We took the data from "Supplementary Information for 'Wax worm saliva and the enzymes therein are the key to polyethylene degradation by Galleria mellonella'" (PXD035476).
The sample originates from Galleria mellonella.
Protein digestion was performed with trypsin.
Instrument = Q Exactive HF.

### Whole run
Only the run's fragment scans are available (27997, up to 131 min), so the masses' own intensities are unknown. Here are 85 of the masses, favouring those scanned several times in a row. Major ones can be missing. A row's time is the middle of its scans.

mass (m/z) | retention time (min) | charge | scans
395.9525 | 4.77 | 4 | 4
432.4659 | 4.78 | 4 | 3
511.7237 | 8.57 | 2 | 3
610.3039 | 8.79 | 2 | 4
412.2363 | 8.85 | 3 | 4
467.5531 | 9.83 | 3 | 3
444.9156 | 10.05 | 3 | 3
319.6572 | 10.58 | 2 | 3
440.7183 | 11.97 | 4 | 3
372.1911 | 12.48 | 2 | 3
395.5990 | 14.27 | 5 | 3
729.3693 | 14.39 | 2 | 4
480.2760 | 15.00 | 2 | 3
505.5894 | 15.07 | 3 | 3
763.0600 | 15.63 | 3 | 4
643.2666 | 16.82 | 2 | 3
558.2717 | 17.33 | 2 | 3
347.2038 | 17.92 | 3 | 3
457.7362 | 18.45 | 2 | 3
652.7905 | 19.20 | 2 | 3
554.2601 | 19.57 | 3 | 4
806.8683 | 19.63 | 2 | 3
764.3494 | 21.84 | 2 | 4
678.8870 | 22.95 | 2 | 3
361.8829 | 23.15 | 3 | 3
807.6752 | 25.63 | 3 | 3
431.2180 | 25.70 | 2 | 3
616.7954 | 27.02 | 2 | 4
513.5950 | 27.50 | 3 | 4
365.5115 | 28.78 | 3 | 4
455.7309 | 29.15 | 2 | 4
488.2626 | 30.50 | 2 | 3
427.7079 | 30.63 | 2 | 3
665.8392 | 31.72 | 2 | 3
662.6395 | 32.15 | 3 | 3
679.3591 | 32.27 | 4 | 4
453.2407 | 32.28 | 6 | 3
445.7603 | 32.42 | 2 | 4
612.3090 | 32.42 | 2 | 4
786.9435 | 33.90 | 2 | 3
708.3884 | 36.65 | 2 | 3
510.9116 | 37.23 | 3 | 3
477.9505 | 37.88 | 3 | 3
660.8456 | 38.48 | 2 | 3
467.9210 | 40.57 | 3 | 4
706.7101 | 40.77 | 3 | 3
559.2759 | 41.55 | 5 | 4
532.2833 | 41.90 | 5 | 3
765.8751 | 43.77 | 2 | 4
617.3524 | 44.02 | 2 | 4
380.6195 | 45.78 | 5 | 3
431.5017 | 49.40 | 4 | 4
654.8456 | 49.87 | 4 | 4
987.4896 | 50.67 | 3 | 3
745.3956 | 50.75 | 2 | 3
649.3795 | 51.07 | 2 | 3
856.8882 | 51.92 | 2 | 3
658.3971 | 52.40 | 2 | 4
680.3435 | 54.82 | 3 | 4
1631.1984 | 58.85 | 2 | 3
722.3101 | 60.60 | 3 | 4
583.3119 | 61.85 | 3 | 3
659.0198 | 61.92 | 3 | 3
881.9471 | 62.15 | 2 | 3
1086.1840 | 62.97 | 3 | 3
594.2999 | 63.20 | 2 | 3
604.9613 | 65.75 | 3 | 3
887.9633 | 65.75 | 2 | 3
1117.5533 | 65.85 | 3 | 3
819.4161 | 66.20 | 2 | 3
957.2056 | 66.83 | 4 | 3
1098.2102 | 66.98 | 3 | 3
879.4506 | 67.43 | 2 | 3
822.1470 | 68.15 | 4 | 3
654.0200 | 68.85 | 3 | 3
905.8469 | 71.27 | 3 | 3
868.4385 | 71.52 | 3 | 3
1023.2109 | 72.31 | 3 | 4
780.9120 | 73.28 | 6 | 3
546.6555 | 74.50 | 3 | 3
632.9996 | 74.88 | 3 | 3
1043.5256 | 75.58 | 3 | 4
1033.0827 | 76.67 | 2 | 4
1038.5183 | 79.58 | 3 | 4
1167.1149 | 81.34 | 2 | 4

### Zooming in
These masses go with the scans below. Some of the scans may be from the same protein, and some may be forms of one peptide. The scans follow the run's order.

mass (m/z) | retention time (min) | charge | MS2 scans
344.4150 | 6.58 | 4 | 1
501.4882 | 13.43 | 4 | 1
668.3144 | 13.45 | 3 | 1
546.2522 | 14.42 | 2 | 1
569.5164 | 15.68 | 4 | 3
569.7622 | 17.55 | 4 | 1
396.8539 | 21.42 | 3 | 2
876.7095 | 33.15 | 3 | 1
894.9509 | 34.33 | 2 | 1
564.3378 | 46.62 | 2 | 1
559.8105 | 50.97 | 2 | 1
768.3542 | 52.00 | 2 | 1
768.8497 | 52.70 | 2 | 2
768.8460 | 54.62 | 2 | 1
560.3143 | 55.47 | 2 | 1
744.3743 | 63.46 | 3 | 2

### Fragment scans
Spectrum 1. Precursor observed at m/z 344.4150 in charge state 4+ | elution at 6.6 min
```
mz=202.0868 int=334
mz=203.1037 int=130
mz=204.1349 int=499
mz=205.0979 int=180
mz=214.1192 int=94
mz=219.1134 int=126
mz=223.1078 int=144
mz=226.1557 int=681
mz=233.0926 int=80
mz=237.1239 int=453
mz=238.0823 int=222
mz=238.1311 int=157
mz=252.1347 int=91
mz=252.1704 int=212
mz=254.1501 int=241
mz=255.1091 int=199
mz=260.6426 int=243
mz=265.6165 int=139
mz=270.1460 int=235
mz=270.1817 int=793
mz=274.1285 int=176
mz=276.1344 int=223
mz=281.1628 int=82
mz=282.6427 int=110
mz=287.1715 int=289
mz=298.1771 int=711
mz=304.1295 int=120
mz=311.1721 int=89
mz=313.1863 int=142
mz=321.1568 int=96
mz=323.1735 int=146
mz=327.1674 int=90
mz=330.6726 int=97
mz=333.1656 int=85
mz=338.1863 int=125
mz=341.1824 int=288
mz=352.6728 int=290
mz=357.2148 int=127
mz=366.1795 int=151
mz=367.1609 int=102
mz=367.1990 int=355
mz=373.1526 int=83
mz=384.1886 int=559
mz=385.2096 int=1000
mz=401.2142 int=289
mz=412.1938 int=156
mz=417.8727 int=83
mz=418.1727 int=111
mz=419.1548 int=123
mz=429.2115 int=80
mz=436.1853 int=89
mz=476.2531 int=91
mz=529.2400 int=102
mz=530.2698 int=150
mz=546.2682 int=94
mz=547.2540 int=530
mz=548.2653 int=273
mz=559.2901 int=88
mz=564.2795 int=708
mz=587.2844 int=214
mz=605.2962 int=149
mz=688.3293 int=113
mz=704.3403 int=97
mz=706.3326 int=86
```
Ion assignments: none made
ID: no reliable match

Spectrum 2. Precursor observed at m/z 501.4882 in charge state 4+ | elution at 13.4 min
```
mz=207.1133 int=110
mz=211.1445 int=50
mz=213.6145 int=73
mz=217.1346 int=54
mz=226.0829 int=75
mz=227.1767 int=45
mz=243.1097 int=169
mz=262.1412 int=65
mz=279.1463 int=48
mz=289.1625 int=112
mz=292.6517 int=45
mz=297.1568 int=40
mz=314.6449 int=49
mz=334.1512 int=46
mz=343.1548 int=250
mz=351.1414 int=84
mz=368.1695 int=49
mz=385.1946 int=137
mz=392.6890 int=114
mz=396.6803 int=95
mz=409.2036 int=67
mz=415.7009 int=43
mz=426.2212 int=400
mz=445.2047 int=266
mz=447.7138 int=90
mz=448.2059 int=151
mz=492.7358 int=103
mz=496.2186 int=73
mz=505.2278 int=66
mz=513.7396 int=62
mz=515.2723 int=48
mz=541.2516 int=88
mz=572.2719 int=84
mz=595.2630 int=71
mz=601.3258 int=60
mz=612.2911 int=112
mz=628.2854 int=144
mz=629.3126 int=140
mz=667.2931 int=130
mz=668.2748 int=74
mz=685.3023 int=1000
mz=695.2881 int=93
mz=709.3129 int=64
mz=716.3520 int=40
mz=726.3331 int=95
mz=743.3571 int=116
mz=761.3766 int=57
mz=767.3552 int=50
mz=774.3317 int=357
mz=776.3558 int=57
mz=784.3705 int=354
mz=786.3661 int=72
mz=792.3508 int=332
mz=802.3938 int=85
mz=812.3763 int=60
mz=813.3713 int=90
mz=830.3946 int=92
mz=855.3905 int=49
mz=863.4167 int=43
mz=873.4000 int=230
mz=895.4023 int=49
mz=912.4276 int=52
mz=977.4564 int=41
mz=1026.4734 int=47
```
Ion assignments: y2 at 289.1625 | y3 at 426.2212 | y3 2+ at 213.6145 | y4 at 541.2516 | y5 at 628.2854 | y5 2+ at 314.6449 | y6 at 685.3023 | y6 2+ at 343.1548 | y7 at 784.3705 | y7 2+ at 392.6890 | y8 at 912.4276 | y9 at 1026.4734 | y9 2+ at 513.7396 | b3 at 385.1946 | b5 at 629.3126 | b6 at 743.3571 | b7 at 830.3946 | b7 2+ at 415.7009 | b8 at 977.4564 | y6-H2O at 667.2931 | y6-NH3 at 668.2748 | y6-H2O 2+ at 334.1512 | y8-NH3 at 895.4023 | y8-H2O 2+ at 447.7138 | y8-NH3 2+ at 448.2059 | y9-NH3 2+ at 505.2278 | b3-NH3 at 368.1695 | b5-NH3 at 612.2911 | b6-NH3 at 726.3331 | b7-H2O at 812.3763 | b7-NH3 at 813.3713 | a5 at 601.3258 | a7 at 802.3938 | internal NQ at 243.1097 | internal FNSF at 496.2186 | internal NRPF at 515.2723
ID: NNRPFNSFNQVGSDHNR
Estimated probability: 99%

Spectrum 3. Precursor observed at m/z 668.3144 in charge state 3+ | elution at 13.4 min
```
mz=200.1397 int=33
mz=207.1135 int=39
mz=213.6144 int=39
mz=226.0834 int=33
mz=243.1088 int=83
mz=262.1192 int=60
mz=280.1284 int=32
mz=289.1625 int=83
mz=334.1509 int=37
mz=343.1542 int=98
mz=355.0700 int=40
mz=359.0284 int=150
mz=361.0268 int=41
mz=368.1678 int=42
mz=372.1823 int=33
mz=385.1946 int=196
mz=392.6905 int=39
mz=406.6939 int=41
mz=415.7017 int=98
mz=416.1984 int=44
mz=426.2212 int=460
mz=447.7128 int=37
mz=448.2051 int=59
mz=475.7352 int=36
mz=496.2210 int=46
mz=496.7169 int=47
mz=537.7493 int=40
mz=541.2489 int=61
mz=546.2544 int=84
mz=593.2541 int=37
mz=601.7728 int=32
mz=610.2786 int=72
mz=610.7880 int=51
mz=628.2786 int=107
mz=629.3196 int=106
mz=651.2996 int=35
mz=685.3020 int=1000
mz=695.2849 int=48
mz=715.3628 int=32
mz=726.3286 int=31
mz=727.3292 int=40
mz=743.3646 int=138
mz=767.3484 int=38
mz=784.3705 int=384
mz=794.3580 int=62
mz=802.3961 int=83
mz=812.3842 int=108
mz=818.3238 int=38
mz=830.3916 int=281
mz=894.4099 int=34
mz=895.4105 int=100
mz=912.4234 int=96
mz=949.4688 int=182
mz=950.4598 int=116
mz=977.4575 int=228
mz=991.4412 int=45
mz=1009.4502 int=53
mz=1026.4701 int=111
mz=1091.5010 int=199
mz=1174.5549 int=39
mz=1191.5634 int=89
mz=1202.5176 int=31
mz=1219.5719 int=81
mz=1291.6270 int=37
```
The same neutral mass as scan 2, at another charge and at about the same time. Shared peaks include scan 2's y4, y5, y6, y6 2+, y7, y7 2+, y8 and y9.
Ion assignments: y2 at 289.1625 | y3 at 426.2212 | y3 2+ at 213.6144 | y4 at 541.2489 | y5 at 628.2786 | y6 at 685.3020 | y6 2+ at 343.1542 | y7 at 784.3705 | y7 2+ at 392.6905 | y8 at 912.4234 | y9 at 1026.4701 | b3 at 385.1946 | b5 at 629.3196 | b6 at 743.3646 | b6 2+ at 372.1823 | b7 at 830.3916 | b7 2+ at 415.7017 | b8 at 977.4575 | b9 at 1091.5010 | b9 2+ at 546.2544 | b10 at 1219.5719 | b10 2+ at 610.2786 | y4-H2O 2+ at 262.1192 | y6-H2O 2+ at 334.1509 | y7-NH3 at 767.3484 | y8-H2O at 894.4099 | y8-NH3 at 895.4105 | y8-H2O 2+ at 447.7128 | y8-NH3 2+ at 448.2051 | y9-NH3 at 1009.4502 | b3-NH3 at 368.1678 | b6-NH3 at 726.3286 | b7-H2O at 812.3842 | b7-H2O 2+ at 406.6939 | b10-NH3 2+ at 601.7728 | b11-NH3 2+ at 651.2996 | a6 at 715.3628 | a7 at 802.3961 | a8 at 949.4688 | a10 at 1191.5634 | internal NQ at 243.1088 | internal FNSF at 496.2210
ID: NNRPFNSFNQVGSDHNR
Estimated probability: 99%

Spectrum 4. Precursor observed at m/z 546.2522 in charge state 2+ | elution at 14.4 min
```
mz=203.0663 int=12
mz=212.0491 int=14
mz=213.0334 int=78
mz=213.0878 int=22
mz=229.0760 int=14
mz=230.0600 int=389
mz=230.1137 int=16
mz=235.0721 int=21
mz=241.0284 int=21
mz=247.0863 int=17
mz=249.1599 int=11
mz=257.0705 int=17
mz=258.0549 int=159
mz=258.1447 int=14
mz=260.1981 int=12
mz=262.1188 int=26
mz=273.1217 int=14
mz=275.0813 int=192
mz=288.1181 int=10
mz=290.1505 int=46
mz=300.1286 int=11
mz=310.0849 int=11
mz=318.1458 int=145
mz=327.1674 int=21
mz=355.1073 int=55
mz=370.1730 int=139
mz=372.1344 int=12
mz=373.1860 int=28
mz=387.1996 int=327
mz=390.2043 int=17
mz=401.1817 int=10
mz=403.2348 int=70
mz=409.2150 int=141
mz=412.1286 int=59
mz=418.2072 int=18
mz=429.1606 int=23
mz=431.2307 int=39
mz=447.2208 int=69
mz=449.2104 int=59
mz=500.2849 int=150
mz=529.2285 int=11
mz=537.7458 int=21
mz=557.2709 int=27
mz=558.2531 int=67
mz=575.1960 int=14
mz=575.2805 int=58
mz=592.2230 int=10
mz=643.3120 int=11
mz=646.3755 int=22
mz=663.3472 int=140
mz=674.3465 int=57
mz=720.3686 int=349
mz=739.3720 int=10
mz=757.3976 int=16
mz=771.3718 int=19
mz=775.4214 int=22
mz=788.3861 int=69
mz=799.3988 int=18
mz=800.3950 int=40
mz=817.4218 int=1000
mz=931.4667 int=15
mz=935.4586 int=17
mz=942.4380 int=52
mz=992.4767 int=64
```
Ion assignments: y3 at 387.1996 | y4 at 500.2849 | y5 at 663.3472 | y6 at 720.3686 | y7 at 817.4218 | y7 2+ at 409.2150 | y8 at 931.4667 | b2 at 275.0813 | b3 at 372.1344 | b4 at 429.1606 | b5 at 592.2230 | y2-NH3 at 273.1217 | y3-NH3 at 370.1730 | y7-NH3 at 800.3950 | b2-H2O at 257.0705 | b2-NH3 at 258.0549 | b3-NH3 at 355.1073 | b4-NH3 at 412.1286 | b5-NH3 at 575.1960 | a2 at 247.0863 | internal PD at 213.0878 | internal PGY at 318.1458 | internal PGYI at 431.2307 | internal PGYIPD at 643.3120
ID: C[+57.0215]NPGYIPDR
Estimated probability: 99%
Probably co-isolated: VGFNVQGNEK [z=2] - b4 at 418.2072 | y4 at 447.2208 | y5 at 575.2805 | y6 at 674.3465 | y7 at 788.3861 | y8 at 935.4586 | y9 at 992.4767

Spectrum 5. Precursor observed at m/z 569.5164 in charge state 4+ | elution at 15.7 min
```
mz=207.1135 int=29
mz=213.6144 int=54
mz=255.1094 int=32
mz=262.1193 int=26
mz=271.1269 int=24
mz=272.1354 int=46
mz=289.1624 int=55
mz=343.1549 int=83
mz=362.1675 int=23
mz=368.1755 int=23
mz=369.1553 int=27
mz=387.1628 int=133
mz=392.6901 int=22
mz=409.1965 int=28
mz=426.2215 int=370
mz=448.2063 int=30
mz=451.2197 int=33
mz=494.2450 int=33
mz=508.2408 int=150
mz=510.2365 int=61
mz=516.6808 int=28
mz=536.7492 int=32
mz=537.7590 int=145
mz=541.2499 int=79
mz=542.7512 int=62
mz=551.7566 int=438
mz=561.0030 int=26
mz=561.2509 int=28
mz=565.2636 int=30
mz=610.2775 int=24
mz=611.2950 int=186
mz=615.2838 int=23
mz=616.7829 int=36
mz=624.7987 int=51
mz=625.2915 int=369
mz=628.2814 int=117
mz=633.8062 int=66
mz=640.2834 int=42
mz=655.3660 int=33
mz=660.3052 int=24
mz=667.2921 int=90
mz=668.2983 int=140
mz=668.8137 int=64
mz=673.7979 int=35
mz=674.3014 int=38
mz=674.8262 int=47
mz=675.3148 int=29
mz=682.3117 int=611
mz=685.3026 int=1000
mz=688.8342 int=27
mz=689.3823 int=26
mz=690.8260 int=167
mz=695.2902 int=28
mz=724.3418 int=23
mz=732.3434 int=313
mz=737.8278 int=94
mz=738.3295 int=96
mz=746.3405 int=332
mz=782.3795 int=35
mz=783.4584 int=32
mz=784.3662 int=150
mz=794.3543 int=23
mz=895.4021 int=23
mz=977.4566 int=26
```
Relative to scan 2, the neutral mass is about 272.11 Da heavier. Shared peaks include scan 2's y3, y3 2+, y4, y5, y6, y6 2+, y7 and y7 2+. Shifted by that mass, divided by the ion's charge: that scan's b7 2+ to 551.7566 (b9 2+ here).
Ion assignments: y2 at 289.1624 | y3 at 426.2215 | y3 2+ at 213.6144 | y4 at 541.2499 | y4 2+ at 271.1269 | y5 at 628.2814 | y6 at 685.3026 | y6 2+ at 343.1549 | y7 at 784.3662 | y7 2+ at 392.6901 | b2 at 272.1354 | b3 at 387.1628 | b7 2+ at 451.2197 | b8 2+ at 508.2408 | b9 2+ at 551.7566 | b9 3+ at 368.1755 | b10 2+ at 625.2915 | b11 2+ at 682.3117 | b12 2+ at 746.3405 | y3-NH3 at 409.1965 | y4-H2O 2+ at 262.1193 | y6-H2O at 667.2921 | y8-NH3 at 895.4021 | y8-NH3 2+ at 448.2063 | b2-NH3 at 255.1094 | b3-H2O at 369.1553 | b5-NH3 at 640.2834 | b9-H2O 2+ at 542.7512 | b10-NH3 2+ at 616.7829 | b11-NH3 2+ at 673.7979 | b12-NH3 2+ at 737.8278 | p-NH3 4+ at 565.2636 | b11-NH3 2+ M+1 at 674.3014 | b12-NH3 2+ M+1 at 738.3295
ID: DRN[+0.9840]NRPFNSFNQVGSDHNR
Estimated probability: 80%
Close rivals: DRNN[+0.9840]RPFNSFNQVGSDHNR (prob. 20%)
The fragments leave the site open.

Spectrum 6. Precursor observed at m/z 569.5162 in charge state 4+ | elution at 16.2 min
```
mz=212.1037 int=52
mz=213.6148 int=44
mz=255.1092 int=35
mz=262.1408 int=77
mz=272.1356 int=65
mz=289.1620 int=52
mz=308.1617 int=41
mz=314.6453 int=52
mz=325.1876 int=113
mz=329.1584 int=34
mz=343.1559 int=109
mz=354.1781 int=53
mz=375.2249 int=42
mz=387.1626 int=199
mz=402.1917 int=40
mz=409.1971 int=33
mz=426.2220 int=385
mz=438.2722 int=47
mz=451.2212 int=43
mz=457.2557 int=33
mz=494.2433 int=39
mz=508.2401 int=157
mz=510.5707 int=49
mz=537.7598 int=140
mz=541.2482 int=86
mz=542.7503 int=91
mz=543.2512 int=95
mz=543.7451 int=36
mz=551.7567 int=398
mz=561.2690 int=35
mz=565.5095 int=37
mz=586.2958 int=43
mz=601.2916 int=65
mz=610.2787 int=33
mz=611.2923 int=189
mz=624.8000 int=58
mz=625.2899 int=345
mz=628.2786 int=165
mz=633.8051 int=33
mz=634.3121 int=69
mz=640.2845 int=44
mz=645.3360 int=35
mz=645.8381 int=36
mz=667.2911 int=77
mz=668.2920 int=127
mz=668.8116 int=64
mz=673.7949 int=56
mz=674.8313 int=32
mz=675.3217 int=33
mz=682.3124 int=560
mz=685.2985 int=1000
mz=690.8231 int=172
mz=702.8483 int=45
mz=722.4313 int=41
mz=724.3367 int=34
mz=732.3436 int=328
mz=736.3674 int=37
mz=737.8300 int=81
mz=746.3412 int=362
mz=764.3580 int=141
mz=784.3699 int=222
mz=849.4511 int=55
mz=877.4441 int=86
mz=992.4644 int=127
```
Relative to scan 2, the neutral mass is about 272.11 Da heavier. Shared peaks include that scan's y3, y3 2+, y4, y5, y5 2+, y6, y6 2+ and y7. Shifted by that mass, divided by the ion's charge: that scan's b7 2+ to 551.7567 (b9 2+ here).
Ion assignments: y2 at 289.1620 | y3 at 426.2220 | y3 2+ at 213.6148 | y4 at 541.2482 | y5 at 628.2786 | y5 2+ at 314.6453 | y6 at 685.2985 | y6 2+ at 343.1559 | y7 at 784.3699 | b2 at 272.1356 | b3 at 387.1626 | b5 2+ at 329.1584 | b7 2+ at 451.2212 | b8 2+ at 508.2401 | b9 2+ at 551.7567 | b10 2+ at 625.2899 | b11 2+ at 682.3124 | b12 2+ at 746.3412 | y3-NH3 at 409.1971 | y6-H2O at 667.2911 | b2-NH3 at 255.1092 | b5-NH3 at 640.2845 | b9-H2O 2+ at 542.7503 | b11-NH3 2+ at 673.7949 | b12-NH3 2+ at 737.8300 | b9-H2O 2+ M+1 at 543.2512
ID: DRN[+0.9840]NRPFNSFNQVGSDHNR
Estimated probability: 80%
Close rivals: DRNN[+0.9840]RPFNSFNQVGSDHNR (prob. 15%)
The fragments leave the site open.

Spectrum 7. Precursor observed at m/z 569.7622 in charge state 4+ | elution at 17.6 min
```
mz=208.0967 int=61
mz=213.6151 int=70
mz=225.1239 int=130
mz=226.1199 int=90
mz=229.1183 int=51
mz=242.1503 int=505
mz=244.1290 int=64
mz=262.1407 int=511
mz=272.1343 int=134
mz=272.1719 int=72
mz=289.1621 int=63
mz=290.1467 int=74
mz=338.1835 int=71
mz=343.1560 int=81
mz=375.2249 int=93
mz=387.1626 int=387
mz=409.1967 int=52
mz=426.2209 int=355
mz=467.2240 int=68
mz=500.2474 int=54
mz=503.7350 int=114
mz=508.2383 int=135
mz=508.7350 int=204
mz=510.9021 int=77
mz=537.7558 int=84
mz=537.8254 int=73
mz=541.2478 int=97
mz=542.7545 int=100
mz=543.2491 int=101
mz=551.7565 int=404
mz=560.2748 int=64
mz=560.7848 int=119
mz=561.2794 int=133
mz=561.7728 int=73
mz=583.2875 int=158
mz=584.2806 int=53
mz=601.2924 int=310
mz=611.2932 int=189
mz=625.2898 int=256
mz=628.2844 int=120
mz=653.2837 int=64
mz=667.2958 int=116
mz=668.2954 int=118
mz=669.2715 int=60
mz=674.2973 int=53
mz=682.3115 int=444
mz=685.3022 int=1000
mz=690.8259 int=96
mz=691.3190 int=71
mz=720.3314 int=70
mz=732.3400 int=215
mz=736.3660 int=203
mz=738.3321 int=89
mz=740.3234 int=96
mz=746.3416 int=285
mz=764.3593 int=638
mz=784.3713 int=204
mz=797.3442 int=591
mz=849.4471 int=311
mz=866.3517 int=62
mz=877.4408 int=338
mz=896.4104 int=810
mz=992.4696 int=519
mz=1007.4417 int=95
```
Ion assignments: y2 at 289.1621 | y3 at 426.2209 | y3 2+ at 213.6151 | y4 at 541.2478 | y5 at 628.2844 | y6 at 685.3022 | y6 2+ at 343.1560 | y7 at 784.3713 | b2 at 272.1343 | b3 at 387.1626 | b8 2+ at 508.2383 | b9 2+ at 551.7565 | b10 2+ at 625.2898 | b11 2+ at 682.3115 | b12 2+ at 746.3416 | y3-NH3 at 409.1967 | y6-H2O at 667.2958 | b9-H2O 2+ at 542.7545 | internal VGS-H2O at 226.1199 | internal VGS at 244.1290 | b8 2+ M+1 at 508.7350 | y6-H2O M+1 at 668.2954
ID: DRN[+0.9840]NRPFNSFNQVGSDHNR isolated at M+1
Estimated probability: 65%
Close rivals: DRN[+0.9840]NRPFNSFNQ[+0.9840]VGSDHNR (prob. 10%); other (prob. 25%)
Deamidation and a 13C precursor both add about 1 Da.

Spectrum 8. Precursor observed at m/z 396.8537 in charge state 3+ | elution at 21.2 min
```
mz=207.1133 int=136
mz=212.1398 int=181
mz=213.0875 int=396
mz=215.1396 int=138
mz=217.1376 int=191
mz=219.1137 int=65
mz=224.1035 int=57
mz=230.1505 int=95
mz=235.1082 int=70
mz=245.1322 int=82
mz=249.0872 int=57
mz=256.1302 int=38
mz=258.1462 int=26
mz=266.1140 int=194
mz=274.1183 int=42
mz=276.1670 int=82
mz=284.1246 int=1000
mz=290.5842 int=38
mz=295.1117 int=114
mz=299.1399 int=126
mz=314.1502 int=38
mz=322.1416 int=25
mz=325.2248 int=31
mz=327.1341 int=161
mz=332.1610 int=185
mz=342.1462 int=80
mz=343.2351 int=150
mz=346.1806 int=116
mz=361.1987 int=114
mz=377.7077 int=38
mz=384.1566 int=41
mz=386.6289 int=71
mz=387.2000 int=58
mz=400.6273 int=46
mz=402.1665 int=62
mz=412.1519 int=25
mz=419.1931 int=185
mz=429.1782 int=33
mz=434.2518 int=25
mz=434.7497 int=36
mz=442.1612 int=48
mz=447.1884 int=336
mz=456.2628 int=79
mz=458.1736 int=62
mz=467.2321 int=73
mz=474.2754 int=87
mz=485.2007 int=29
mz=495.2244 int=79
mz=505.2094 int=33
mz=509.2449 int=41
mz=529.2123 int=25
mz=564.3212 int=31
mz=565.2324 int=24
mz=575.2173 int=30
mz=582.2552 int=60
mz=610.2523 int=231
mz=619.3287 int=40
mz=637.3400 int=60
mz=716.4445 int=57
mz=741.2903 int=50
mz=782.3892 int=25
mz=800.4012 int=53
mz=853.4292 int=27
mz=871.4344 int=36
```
Ion assignments: none made
ID: unknown

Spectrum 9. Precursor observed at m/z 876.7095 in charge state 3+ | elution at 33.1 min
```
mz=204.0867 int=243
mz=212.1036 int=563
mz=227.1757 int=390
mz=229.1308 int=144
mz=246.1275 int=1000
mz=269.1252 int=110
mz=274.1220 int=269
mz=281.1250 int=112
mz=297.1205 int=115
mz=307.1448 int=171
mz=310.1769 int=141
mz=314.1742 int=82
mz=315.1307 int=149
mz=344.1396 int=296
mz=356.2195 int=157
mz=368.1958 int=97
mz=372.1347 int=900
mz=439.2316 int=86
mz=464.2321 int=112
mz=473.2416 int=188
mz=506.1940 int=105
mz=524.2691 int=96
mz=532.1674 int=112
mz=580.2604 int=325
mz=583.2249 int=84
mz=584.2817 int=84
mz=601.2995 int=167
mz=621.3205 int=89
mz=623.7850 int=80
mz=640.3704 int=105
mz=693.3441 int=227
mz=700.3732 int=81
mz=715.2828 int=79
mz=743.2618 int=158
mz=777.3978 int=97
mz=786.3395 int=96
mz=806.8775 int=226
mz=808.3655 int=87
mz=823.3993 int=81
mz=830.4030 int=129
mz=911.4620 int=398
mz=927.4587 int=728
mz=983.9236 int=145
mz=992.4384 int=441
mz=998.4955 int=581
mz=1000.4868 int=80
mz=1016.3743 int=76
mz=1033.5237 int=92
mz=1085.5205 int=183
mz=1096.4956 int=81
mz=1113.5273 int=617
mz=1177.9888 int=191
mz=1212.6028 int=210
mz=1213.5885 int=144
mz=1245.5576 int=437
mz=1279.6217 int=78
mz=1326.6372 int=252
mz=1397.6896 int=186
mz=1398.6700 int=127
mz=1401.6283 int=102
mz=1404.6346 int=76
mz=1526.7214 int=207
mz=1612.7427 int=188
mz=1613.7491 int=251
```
Ion assignments: y2 at 307.1448 | y4 at 580.2604 | y5 at 693.3441 | y6 at 830.4030 | y7 at 927.4587 | y7 2+ at 464.2321 | y8 at 998.4955 | y9 at 1085.5205 | y10 at 1245.5576 | y14 at 1612.7427 | y14 2+ at 806.8775 | y18 2+ at 992.4384 | y21 2+ at 1177.9888 | b2 at 274.1220 | b9 at 1016.3743 | y18-NH3 2+ at 983.9236 | a2 at 246.1275 | internal PN at 212.1036 | internal PNG at 269.1252 | internal PNGV at 368.1958 | internal PNC[+57.0215] at 372.1347 | internal HLC[+57.0215]L at 524.2691 | internal PHLC[+57.0215]L at 621.3205 | y14 M+1 at 1613.7491
ID: C[+57.0215]LPNC[+57.0215]PGGC[+57.0215]PNGVC[+57.0215]SAPHLC[+57.0215]LC[+57.0215]K
Estimated probability: 99%
Probably co-isolated: LIEANVDSPNVQYYK [z=2] - b2 at 227.1757 | y2 at 310.1769 | b3 at 356.2195 | y3 at 473.2416 | y4 at 601.2995 | b6 at 640.3704 | y5 at 700.3732 | y7 at 911.4620 | y9 at 1113.5273 | y11 at 1326.6372 | y13 at 1526.7214

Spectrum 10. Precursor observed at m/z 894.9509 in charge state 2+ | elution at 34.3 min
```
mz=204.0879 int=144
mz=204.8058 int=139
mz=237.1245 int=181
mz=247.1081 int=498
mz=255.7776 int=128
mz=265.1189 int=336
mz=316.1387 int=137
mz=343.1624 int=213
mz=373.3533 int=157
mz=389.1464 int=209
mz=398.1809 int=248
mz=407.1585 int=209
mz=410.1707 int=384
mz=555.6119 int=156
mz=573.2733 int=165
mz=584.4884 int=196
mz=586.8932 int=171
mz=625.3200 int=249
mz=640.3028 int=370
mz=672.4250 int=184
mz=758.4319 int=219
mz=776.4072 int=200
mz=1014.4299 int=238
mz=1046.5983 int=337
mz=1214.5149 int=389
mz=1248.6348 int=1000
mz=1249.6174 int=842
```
Ion assignments: none made
ID: unknown

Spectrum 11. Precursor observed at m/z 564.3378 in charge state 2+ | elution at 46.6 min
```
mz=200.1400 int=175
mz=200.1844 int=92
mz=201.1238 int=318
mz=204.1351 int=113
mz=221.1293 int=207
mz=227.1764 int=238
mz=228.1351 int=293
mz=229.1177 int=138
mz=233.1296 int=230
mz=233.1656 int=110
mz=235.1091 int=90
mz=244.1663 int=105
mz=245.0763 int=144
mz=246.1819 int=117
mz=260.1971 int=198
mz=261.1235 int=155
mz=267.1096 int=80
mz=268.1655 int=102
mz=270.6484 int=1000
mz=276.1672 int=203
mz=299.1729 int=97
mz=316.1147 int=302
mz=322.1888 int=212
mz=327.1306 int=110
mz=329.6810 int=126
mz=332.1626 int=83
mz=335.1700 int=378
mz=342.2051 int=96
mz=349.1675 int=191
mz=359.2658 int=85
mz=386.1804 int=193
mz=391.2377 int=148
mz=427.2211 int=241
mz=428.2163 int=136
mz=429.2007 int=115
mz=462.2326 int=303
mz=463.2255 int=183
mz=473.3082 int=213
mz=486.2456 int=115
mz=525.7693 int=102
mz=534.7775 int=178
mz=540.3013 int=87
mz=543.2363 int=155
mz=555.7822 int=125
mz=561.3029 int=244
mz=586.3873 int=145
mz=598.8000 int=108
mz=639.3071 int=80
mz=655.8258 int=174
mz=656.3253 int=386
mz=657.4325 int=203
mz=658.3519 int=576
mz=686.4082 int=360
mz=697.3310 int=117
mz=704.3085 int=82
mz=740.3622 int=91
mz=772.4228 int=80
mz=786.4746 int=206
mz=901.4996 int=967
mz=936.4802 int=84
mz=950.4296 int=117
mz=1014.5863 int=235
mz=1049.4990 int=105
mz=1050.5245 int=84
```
Ion assignments: y2 at 246.1819 | y3 at 359.2658 | y4 at 473.3082 | y5 at 586.3873 | y6 at 657.4325 | y7 at 786.4746 | y8 at 901.4996 | y9 at 1014.5863 | b2 at 227.1764 | b3 at 342.2051
ID: LLDEALNLVK
Estimated probability: 99%

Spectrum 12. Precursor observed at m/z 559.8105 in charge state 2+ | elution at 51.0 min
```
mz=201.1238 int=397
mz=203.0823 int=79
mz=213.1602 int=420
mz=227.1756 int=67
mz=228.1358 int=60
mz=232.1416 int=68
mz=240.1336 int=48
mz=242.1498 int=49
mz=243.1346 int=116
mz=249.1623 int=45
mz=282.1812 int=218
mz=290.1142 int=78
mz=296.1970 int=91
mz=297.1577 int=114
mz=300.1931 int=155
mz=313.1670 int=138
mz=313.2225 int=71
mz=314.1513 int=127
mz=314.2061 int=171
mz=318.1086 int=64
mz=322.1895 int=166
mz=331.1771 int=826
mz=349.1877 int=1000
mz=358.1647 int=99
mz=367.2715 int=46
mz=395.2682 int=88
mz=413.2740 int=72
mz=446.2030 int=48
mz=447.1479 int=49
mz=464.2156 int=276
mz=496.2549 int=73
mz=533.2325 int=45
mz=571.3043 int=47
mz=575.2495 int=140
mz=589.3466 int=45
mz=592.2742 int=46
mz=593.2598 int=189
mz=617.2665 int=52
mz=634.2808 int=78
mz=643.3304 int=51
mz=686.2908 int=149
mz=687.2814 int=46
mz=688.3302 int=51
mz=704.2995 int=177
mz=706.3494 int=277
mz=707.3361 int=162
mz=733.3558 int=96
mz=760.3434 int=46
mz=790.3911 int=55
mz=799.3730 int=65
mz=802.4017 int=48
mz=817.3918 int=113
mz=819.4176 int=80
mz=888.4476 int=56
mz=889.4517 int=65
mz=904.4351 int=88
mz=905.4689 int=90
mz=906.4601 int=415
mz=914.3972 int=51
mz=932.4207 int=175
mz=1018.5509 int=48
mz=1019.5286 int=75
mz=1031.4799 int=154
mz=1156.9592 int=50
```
Ion assignments: none made
ID: unassigned

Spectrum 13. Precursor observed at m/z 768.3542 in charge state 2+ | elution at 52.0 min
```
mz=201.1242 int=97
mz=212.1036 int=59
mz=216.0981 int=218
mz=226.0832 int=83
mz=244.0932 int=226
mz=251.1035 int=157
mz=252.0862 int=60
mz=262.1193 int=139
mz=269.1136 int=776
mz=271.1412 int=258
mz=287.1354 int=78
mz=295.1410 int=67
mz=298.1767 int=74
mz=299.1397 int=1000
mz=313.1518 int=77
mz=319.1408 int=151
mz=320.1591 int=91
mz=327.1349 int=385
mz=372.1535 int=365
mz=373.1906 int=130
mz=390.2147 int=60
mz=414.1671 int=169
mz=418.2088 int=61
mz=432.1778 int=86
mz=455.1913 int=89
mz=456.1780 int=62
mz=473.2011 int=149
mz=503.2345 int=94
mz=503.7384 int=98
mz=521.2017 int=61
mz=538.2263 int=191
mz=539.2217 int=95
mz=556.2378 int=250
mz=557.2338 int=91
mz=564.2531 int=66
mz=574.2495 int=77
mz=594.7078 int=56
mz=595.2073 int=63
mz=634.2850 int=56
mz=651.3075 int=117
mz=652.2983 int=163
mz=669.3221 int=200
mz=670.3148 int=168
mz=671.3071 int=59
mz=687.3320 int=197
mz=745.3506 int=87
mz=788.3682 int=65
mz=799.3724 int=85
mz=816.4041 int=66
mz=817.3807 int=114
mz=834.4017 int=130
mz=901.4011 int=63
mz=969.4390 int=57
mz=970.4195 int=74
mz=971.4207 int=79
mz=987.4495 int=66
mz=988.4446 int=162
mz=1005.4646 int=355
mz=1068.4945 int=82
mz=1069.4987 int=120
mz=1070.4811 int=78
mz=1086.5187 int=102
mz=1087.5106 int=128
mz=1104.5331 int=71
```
Ion assignments: y2 at 269.1136 | y3 at 432.1778 | b2 at 244.0932 | b3 at 372.1535 | b4 at 473.2011 | b5 at 574.2495 | b6 at 687.3320 | b7 at 834.4017 | b9 at 1005.4646 | b10 at 1104.5331 | y2-H2O at 251.1035 | y3-H2O at 414.1671 | b2-H2O at 226.0832 | b4-H2O at 455.1913 | b4-NH3 at 456.1780 | b5-H2O at 556.2378 | b6-H2O at 669.3221 | b7-NH3 at 817.3807 | b9-H2O at 987.4495 | b9-NH3 at 988.4446 | b10-H2O at 1086.5187 | b10-NH3 at 1087.5106 | a2 at 216.0981 | internal FN at 262.1193 | internal NGV at 271.1412 | internal YY-CO at 299.1397 | internal FNG at 319.1408 | internal GVY at 320.1591 | internal YY at 327.1349 | internal FNGV at 418.2088
ID: NEQTTLFNGVYYS
Estimated probability: 99%

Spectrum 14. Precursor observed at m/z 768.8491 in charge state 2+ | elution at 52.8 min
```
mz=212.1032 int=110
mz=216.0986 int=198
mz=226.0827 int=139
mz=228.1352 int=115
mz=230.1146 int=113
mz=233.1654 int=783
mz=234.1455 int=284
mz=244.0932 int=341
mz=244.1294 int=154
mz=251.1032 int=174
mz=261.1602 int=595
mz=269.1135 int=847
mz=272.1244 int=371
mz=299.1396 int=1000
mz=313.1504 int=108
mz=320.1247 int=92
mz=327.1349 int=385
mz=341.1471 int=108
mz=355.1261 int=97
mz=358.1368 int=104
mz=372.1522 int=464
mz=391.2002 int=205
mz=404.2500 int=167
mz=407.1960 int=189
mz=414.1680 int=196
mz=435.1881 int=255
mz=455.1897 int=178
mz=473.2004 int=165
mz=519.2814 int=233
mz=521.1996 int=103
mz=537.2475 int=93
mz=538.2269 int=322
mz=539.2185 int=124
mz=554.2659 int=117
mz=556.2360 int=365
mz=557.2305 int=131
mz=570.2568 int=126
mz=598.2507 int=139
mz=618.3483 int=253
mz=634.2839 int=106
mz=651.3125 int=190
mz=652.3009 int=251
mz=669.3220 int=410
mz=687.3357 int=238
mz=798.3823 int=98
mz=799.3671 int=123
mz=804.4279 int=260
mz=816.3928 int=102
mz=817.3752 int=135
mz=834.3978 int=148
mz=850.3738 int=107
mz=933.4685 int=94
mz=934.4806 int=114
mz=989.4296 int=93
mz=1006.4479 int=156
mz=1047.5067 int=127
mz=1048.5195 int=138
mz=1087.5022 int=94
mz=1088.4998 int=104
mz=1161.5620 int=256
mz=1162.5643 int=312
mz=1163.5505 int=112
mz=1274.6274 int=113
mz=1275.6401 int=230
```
Against scan 13, this peptide measures about 0.99 Da heavier. The peaks in common include scan 13's b2, b3, b4, b6, b7 and y2. Moved by the same mass: scan 13's b9 to 1006.4479.
Ion assignments: y2 at 269.1135 | b2 at 244.0932 | b3 at 372.1522 | b4 at 473.2004 | b6 at 687.3357 | b7 at 834.3978 | b9 at 1006.4479 | y2-H2O at 251.1032 | y3-H2O at 414.1680 | y5-H2O at 570.2568 | b2-H2O at 226.0827 | b3-NH3 at 355.1261 | b4-H2O at 455.1897 | b5-H2O at 556.2360 | b6-H2O at 669.3220 | b7-H2O at 816.3928 | b7-NH3 at 817.3752 | b9-NH3 at 989.4296 | b10-H2O at 1087.5022 | b10-NH3 at 1088.4998 | a2 at 216.0986 | internal N[+0.9840]GV at 272.1244 | internal FN[+0.9840]G at 320.1247 | internal N[+0.9840]GVY at 435.1881
ID: NEQTTLFN[+0.9840]GVYYS
Estimated probability: 98%

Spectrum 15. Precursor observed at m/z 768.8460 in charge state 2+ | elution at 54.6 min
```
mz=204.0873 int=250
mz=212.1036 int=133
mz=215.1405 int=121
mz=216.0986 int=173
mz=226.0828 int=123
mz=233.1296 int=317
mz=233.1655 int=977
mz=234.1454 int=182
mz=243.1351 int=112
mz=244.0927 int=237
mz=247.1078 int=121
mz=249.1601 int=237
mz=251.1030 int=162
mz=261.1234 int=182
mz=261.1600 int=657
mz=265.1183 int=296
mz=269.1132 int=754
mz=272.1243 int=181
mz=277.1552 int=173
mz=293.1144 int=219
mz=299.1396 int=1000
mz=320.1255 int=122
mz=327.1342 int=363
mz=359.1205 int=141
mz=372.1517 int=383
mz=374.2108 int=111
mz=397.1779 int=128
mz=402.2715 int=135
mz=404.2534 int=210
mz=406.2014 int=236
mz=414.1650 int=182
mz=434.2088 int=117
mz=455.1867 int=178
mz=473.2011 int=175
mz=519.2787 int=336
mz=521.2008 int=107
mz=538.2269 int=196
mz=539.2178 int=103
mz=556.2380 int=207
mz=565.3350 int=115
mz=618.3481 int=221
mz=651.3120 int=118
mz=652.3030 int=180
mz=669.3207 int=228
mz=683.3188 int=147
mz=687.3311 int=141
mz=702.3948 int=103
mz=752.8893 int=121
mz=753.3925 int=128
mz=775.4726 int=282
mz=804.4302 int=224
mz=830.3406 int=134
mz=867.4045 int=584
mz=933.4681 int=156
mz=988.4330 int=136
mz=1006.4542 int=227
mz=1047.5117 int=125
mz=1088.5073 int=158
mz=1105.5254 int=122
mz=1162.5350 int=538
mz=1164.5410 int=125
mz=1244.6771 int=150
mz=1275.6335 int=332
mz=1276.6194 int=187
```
The same precursor as scan 14, but 2 min later. Recurring here: that scan's b2, b3, b4, b6, b9 and y2.
Ion assignments: y2 at 269.1132 | b2 at 244.0927 | b3 at 372.1517 | b4 at 473.2011 | b6 at 687.3311 | b9 at 1006.4542 | b10 at 1105.5254 | y2-H2O at 251.1030 | y3-H2O at 414.1650 | b2-H2O at 226.0828 | b4-H2O at 455.1867 | b5-H2O at 556.2380 | b6-H2O at 669.3207 | b9-H2O at 988.4330 | a2 at 216.0986 | internal N[+0.9840]GV at 272.1243 | internal FN[+0.9840]G at 320.1255
ID: NEQTTLFN[+0.9840]GVYYS
Estimated probability: 98%

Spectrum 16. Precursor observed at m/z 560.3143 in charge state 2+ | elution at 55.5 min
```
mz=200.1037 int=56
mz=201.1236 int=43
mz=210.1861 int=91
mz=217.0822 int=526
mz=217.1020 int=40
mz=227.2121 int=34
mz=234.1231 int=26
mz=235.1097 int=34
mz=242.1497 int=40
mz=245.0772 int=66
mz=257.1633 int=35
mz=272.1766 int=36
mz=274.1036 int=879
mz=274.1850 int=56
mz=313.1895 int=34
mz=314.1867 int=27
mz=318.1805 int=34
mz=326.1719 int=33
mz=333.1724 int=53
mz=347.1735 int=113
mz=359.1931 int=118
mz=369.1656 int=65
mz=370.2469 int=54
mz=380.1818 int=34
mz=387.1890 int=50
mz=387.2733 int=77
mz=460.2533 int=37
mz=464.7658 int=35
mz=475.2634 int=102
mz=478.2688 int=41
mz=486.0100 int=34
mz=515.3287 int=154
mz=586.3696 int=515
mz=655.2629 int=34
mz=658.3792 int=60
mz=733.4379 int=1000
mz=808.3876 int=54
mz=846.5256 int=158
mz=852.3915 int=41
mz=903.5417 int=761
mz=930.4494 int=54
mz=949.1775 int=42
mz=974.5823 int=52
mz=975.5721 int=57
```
Ion assignments: none made
ID: no peptide assigned

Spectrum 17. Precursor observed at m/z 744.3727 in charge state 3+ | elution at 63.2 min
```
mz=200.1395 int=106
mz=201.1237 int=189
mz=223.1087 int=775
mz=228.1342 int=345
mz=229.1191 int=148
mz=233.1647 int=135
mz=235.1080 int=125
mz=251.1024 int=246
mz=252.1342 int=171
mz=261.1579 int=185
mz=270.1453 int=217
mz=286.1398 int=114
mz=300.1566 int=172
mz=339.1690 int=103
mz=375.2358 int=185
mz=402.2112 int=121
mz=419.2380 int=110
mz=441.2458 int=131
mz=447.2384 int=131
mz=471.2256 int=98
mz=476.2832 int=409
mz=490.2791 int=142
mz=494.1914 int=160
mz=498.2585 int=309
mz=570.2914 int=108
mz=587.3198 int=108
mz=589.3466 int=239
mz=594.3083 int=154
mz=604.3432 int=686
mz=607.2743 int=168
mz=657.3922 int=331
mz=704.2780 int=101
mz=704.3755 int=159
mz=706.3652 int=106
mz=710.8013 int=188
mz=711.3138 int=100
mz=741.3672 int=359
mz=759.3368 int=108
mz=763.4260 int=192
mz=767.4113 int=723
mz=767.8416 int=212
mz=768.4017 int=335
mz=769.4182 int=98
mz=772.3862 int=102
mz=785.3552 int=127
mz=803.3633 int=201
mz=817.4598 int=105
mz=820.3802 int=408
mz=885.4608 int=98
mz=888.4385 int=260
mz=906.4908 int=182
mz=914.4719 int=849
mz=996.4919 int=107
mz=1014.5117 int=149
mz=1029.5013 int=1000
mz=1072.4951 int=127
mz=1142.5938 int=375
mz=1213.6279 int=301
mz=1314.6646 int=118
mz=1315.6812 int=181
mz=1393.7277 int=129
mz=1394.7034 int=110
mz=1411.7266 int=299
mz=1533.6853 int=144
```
Ion assignments: none made
ID: unassigned

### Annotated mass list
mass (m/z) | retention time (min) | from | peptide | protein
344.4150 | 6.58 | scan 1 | not assigned | -
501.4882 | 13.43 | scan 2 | NNRPFNSFNQVGSDHNR | EGF-like domain-containing protein (A0A6J3C0D9)
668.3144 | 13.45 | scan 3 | NNRPFNSFNQVGSDHNR | EGF-like domain-containing protein (A0A6J3C0D9)
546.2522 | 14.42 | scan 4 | C[+57.0215]NPGYIPDR | EGF-like domain-containing protein (A0A6J3C0D9)
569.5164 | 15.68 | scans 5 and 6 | DRN[+0.9840]NRPFNSFNQVGSDHNR (site uncertain) | EGF-like domain-containing protein (A0A6J3C0D9)
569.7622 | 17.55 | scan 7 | DRN[+0.9840]NRPFNSFNQVGSDHNR isolated at M+1 (uncertain) | EGF-like domain-containing protein (A0A6J3C0D9), if the peptide is right
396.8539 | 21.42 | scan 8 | not assigned | -
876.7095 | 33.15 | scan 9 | C[+57.0215]LPNC[+57.0215]PGGC[+57.0215]PNGVC[+57.0215]SAPHLC[+57.0215]LC[+57.0215]K | EGF-like domain-containing protein (A0A6J3C0D9)
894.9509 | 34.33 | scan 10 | not assigned | -
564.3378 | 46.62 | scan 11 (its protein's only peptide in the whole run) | LLDEALNLVK | Vacuolar protein sorting-associated protein 35 (A0ABM3N6R1) (rests on one peptide)
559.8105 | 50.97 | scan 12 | not assigned | -
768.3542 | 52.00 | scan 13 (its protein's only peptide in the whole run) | NEQTTLFNGVYYS | Antichymotrypsin-2 isoform X10 (A0A6J1WIX3) (rests on one peptide)
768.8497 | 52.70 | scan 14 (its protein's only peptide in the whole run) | NEQTTLFN[+0.9840]GVYYS | Antichymotrypsin-2 isoform X10 (A0A6J1WIX3) (rests on one peptide)
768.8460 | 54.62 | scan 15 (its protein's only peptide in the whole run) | NEQTTLFN[+0.9840]GVYYS | Antichymotrypsin-2 isoform X10 (A0A6J1WIX3) (rests on one peptide)
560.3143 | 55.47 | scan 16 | not assigned | -
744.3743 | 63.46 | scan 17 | not assigned | -

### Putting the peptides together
- Scans 2, 3, 4, 5, 6 and 9: 4 peptides of EGF-like domain-containing protein (LOC113523011, A0A6J3C0D9). These scans cover residues 584-602, 650-658 and 664-686 of its 706 residues. Scan 7 may belong here too.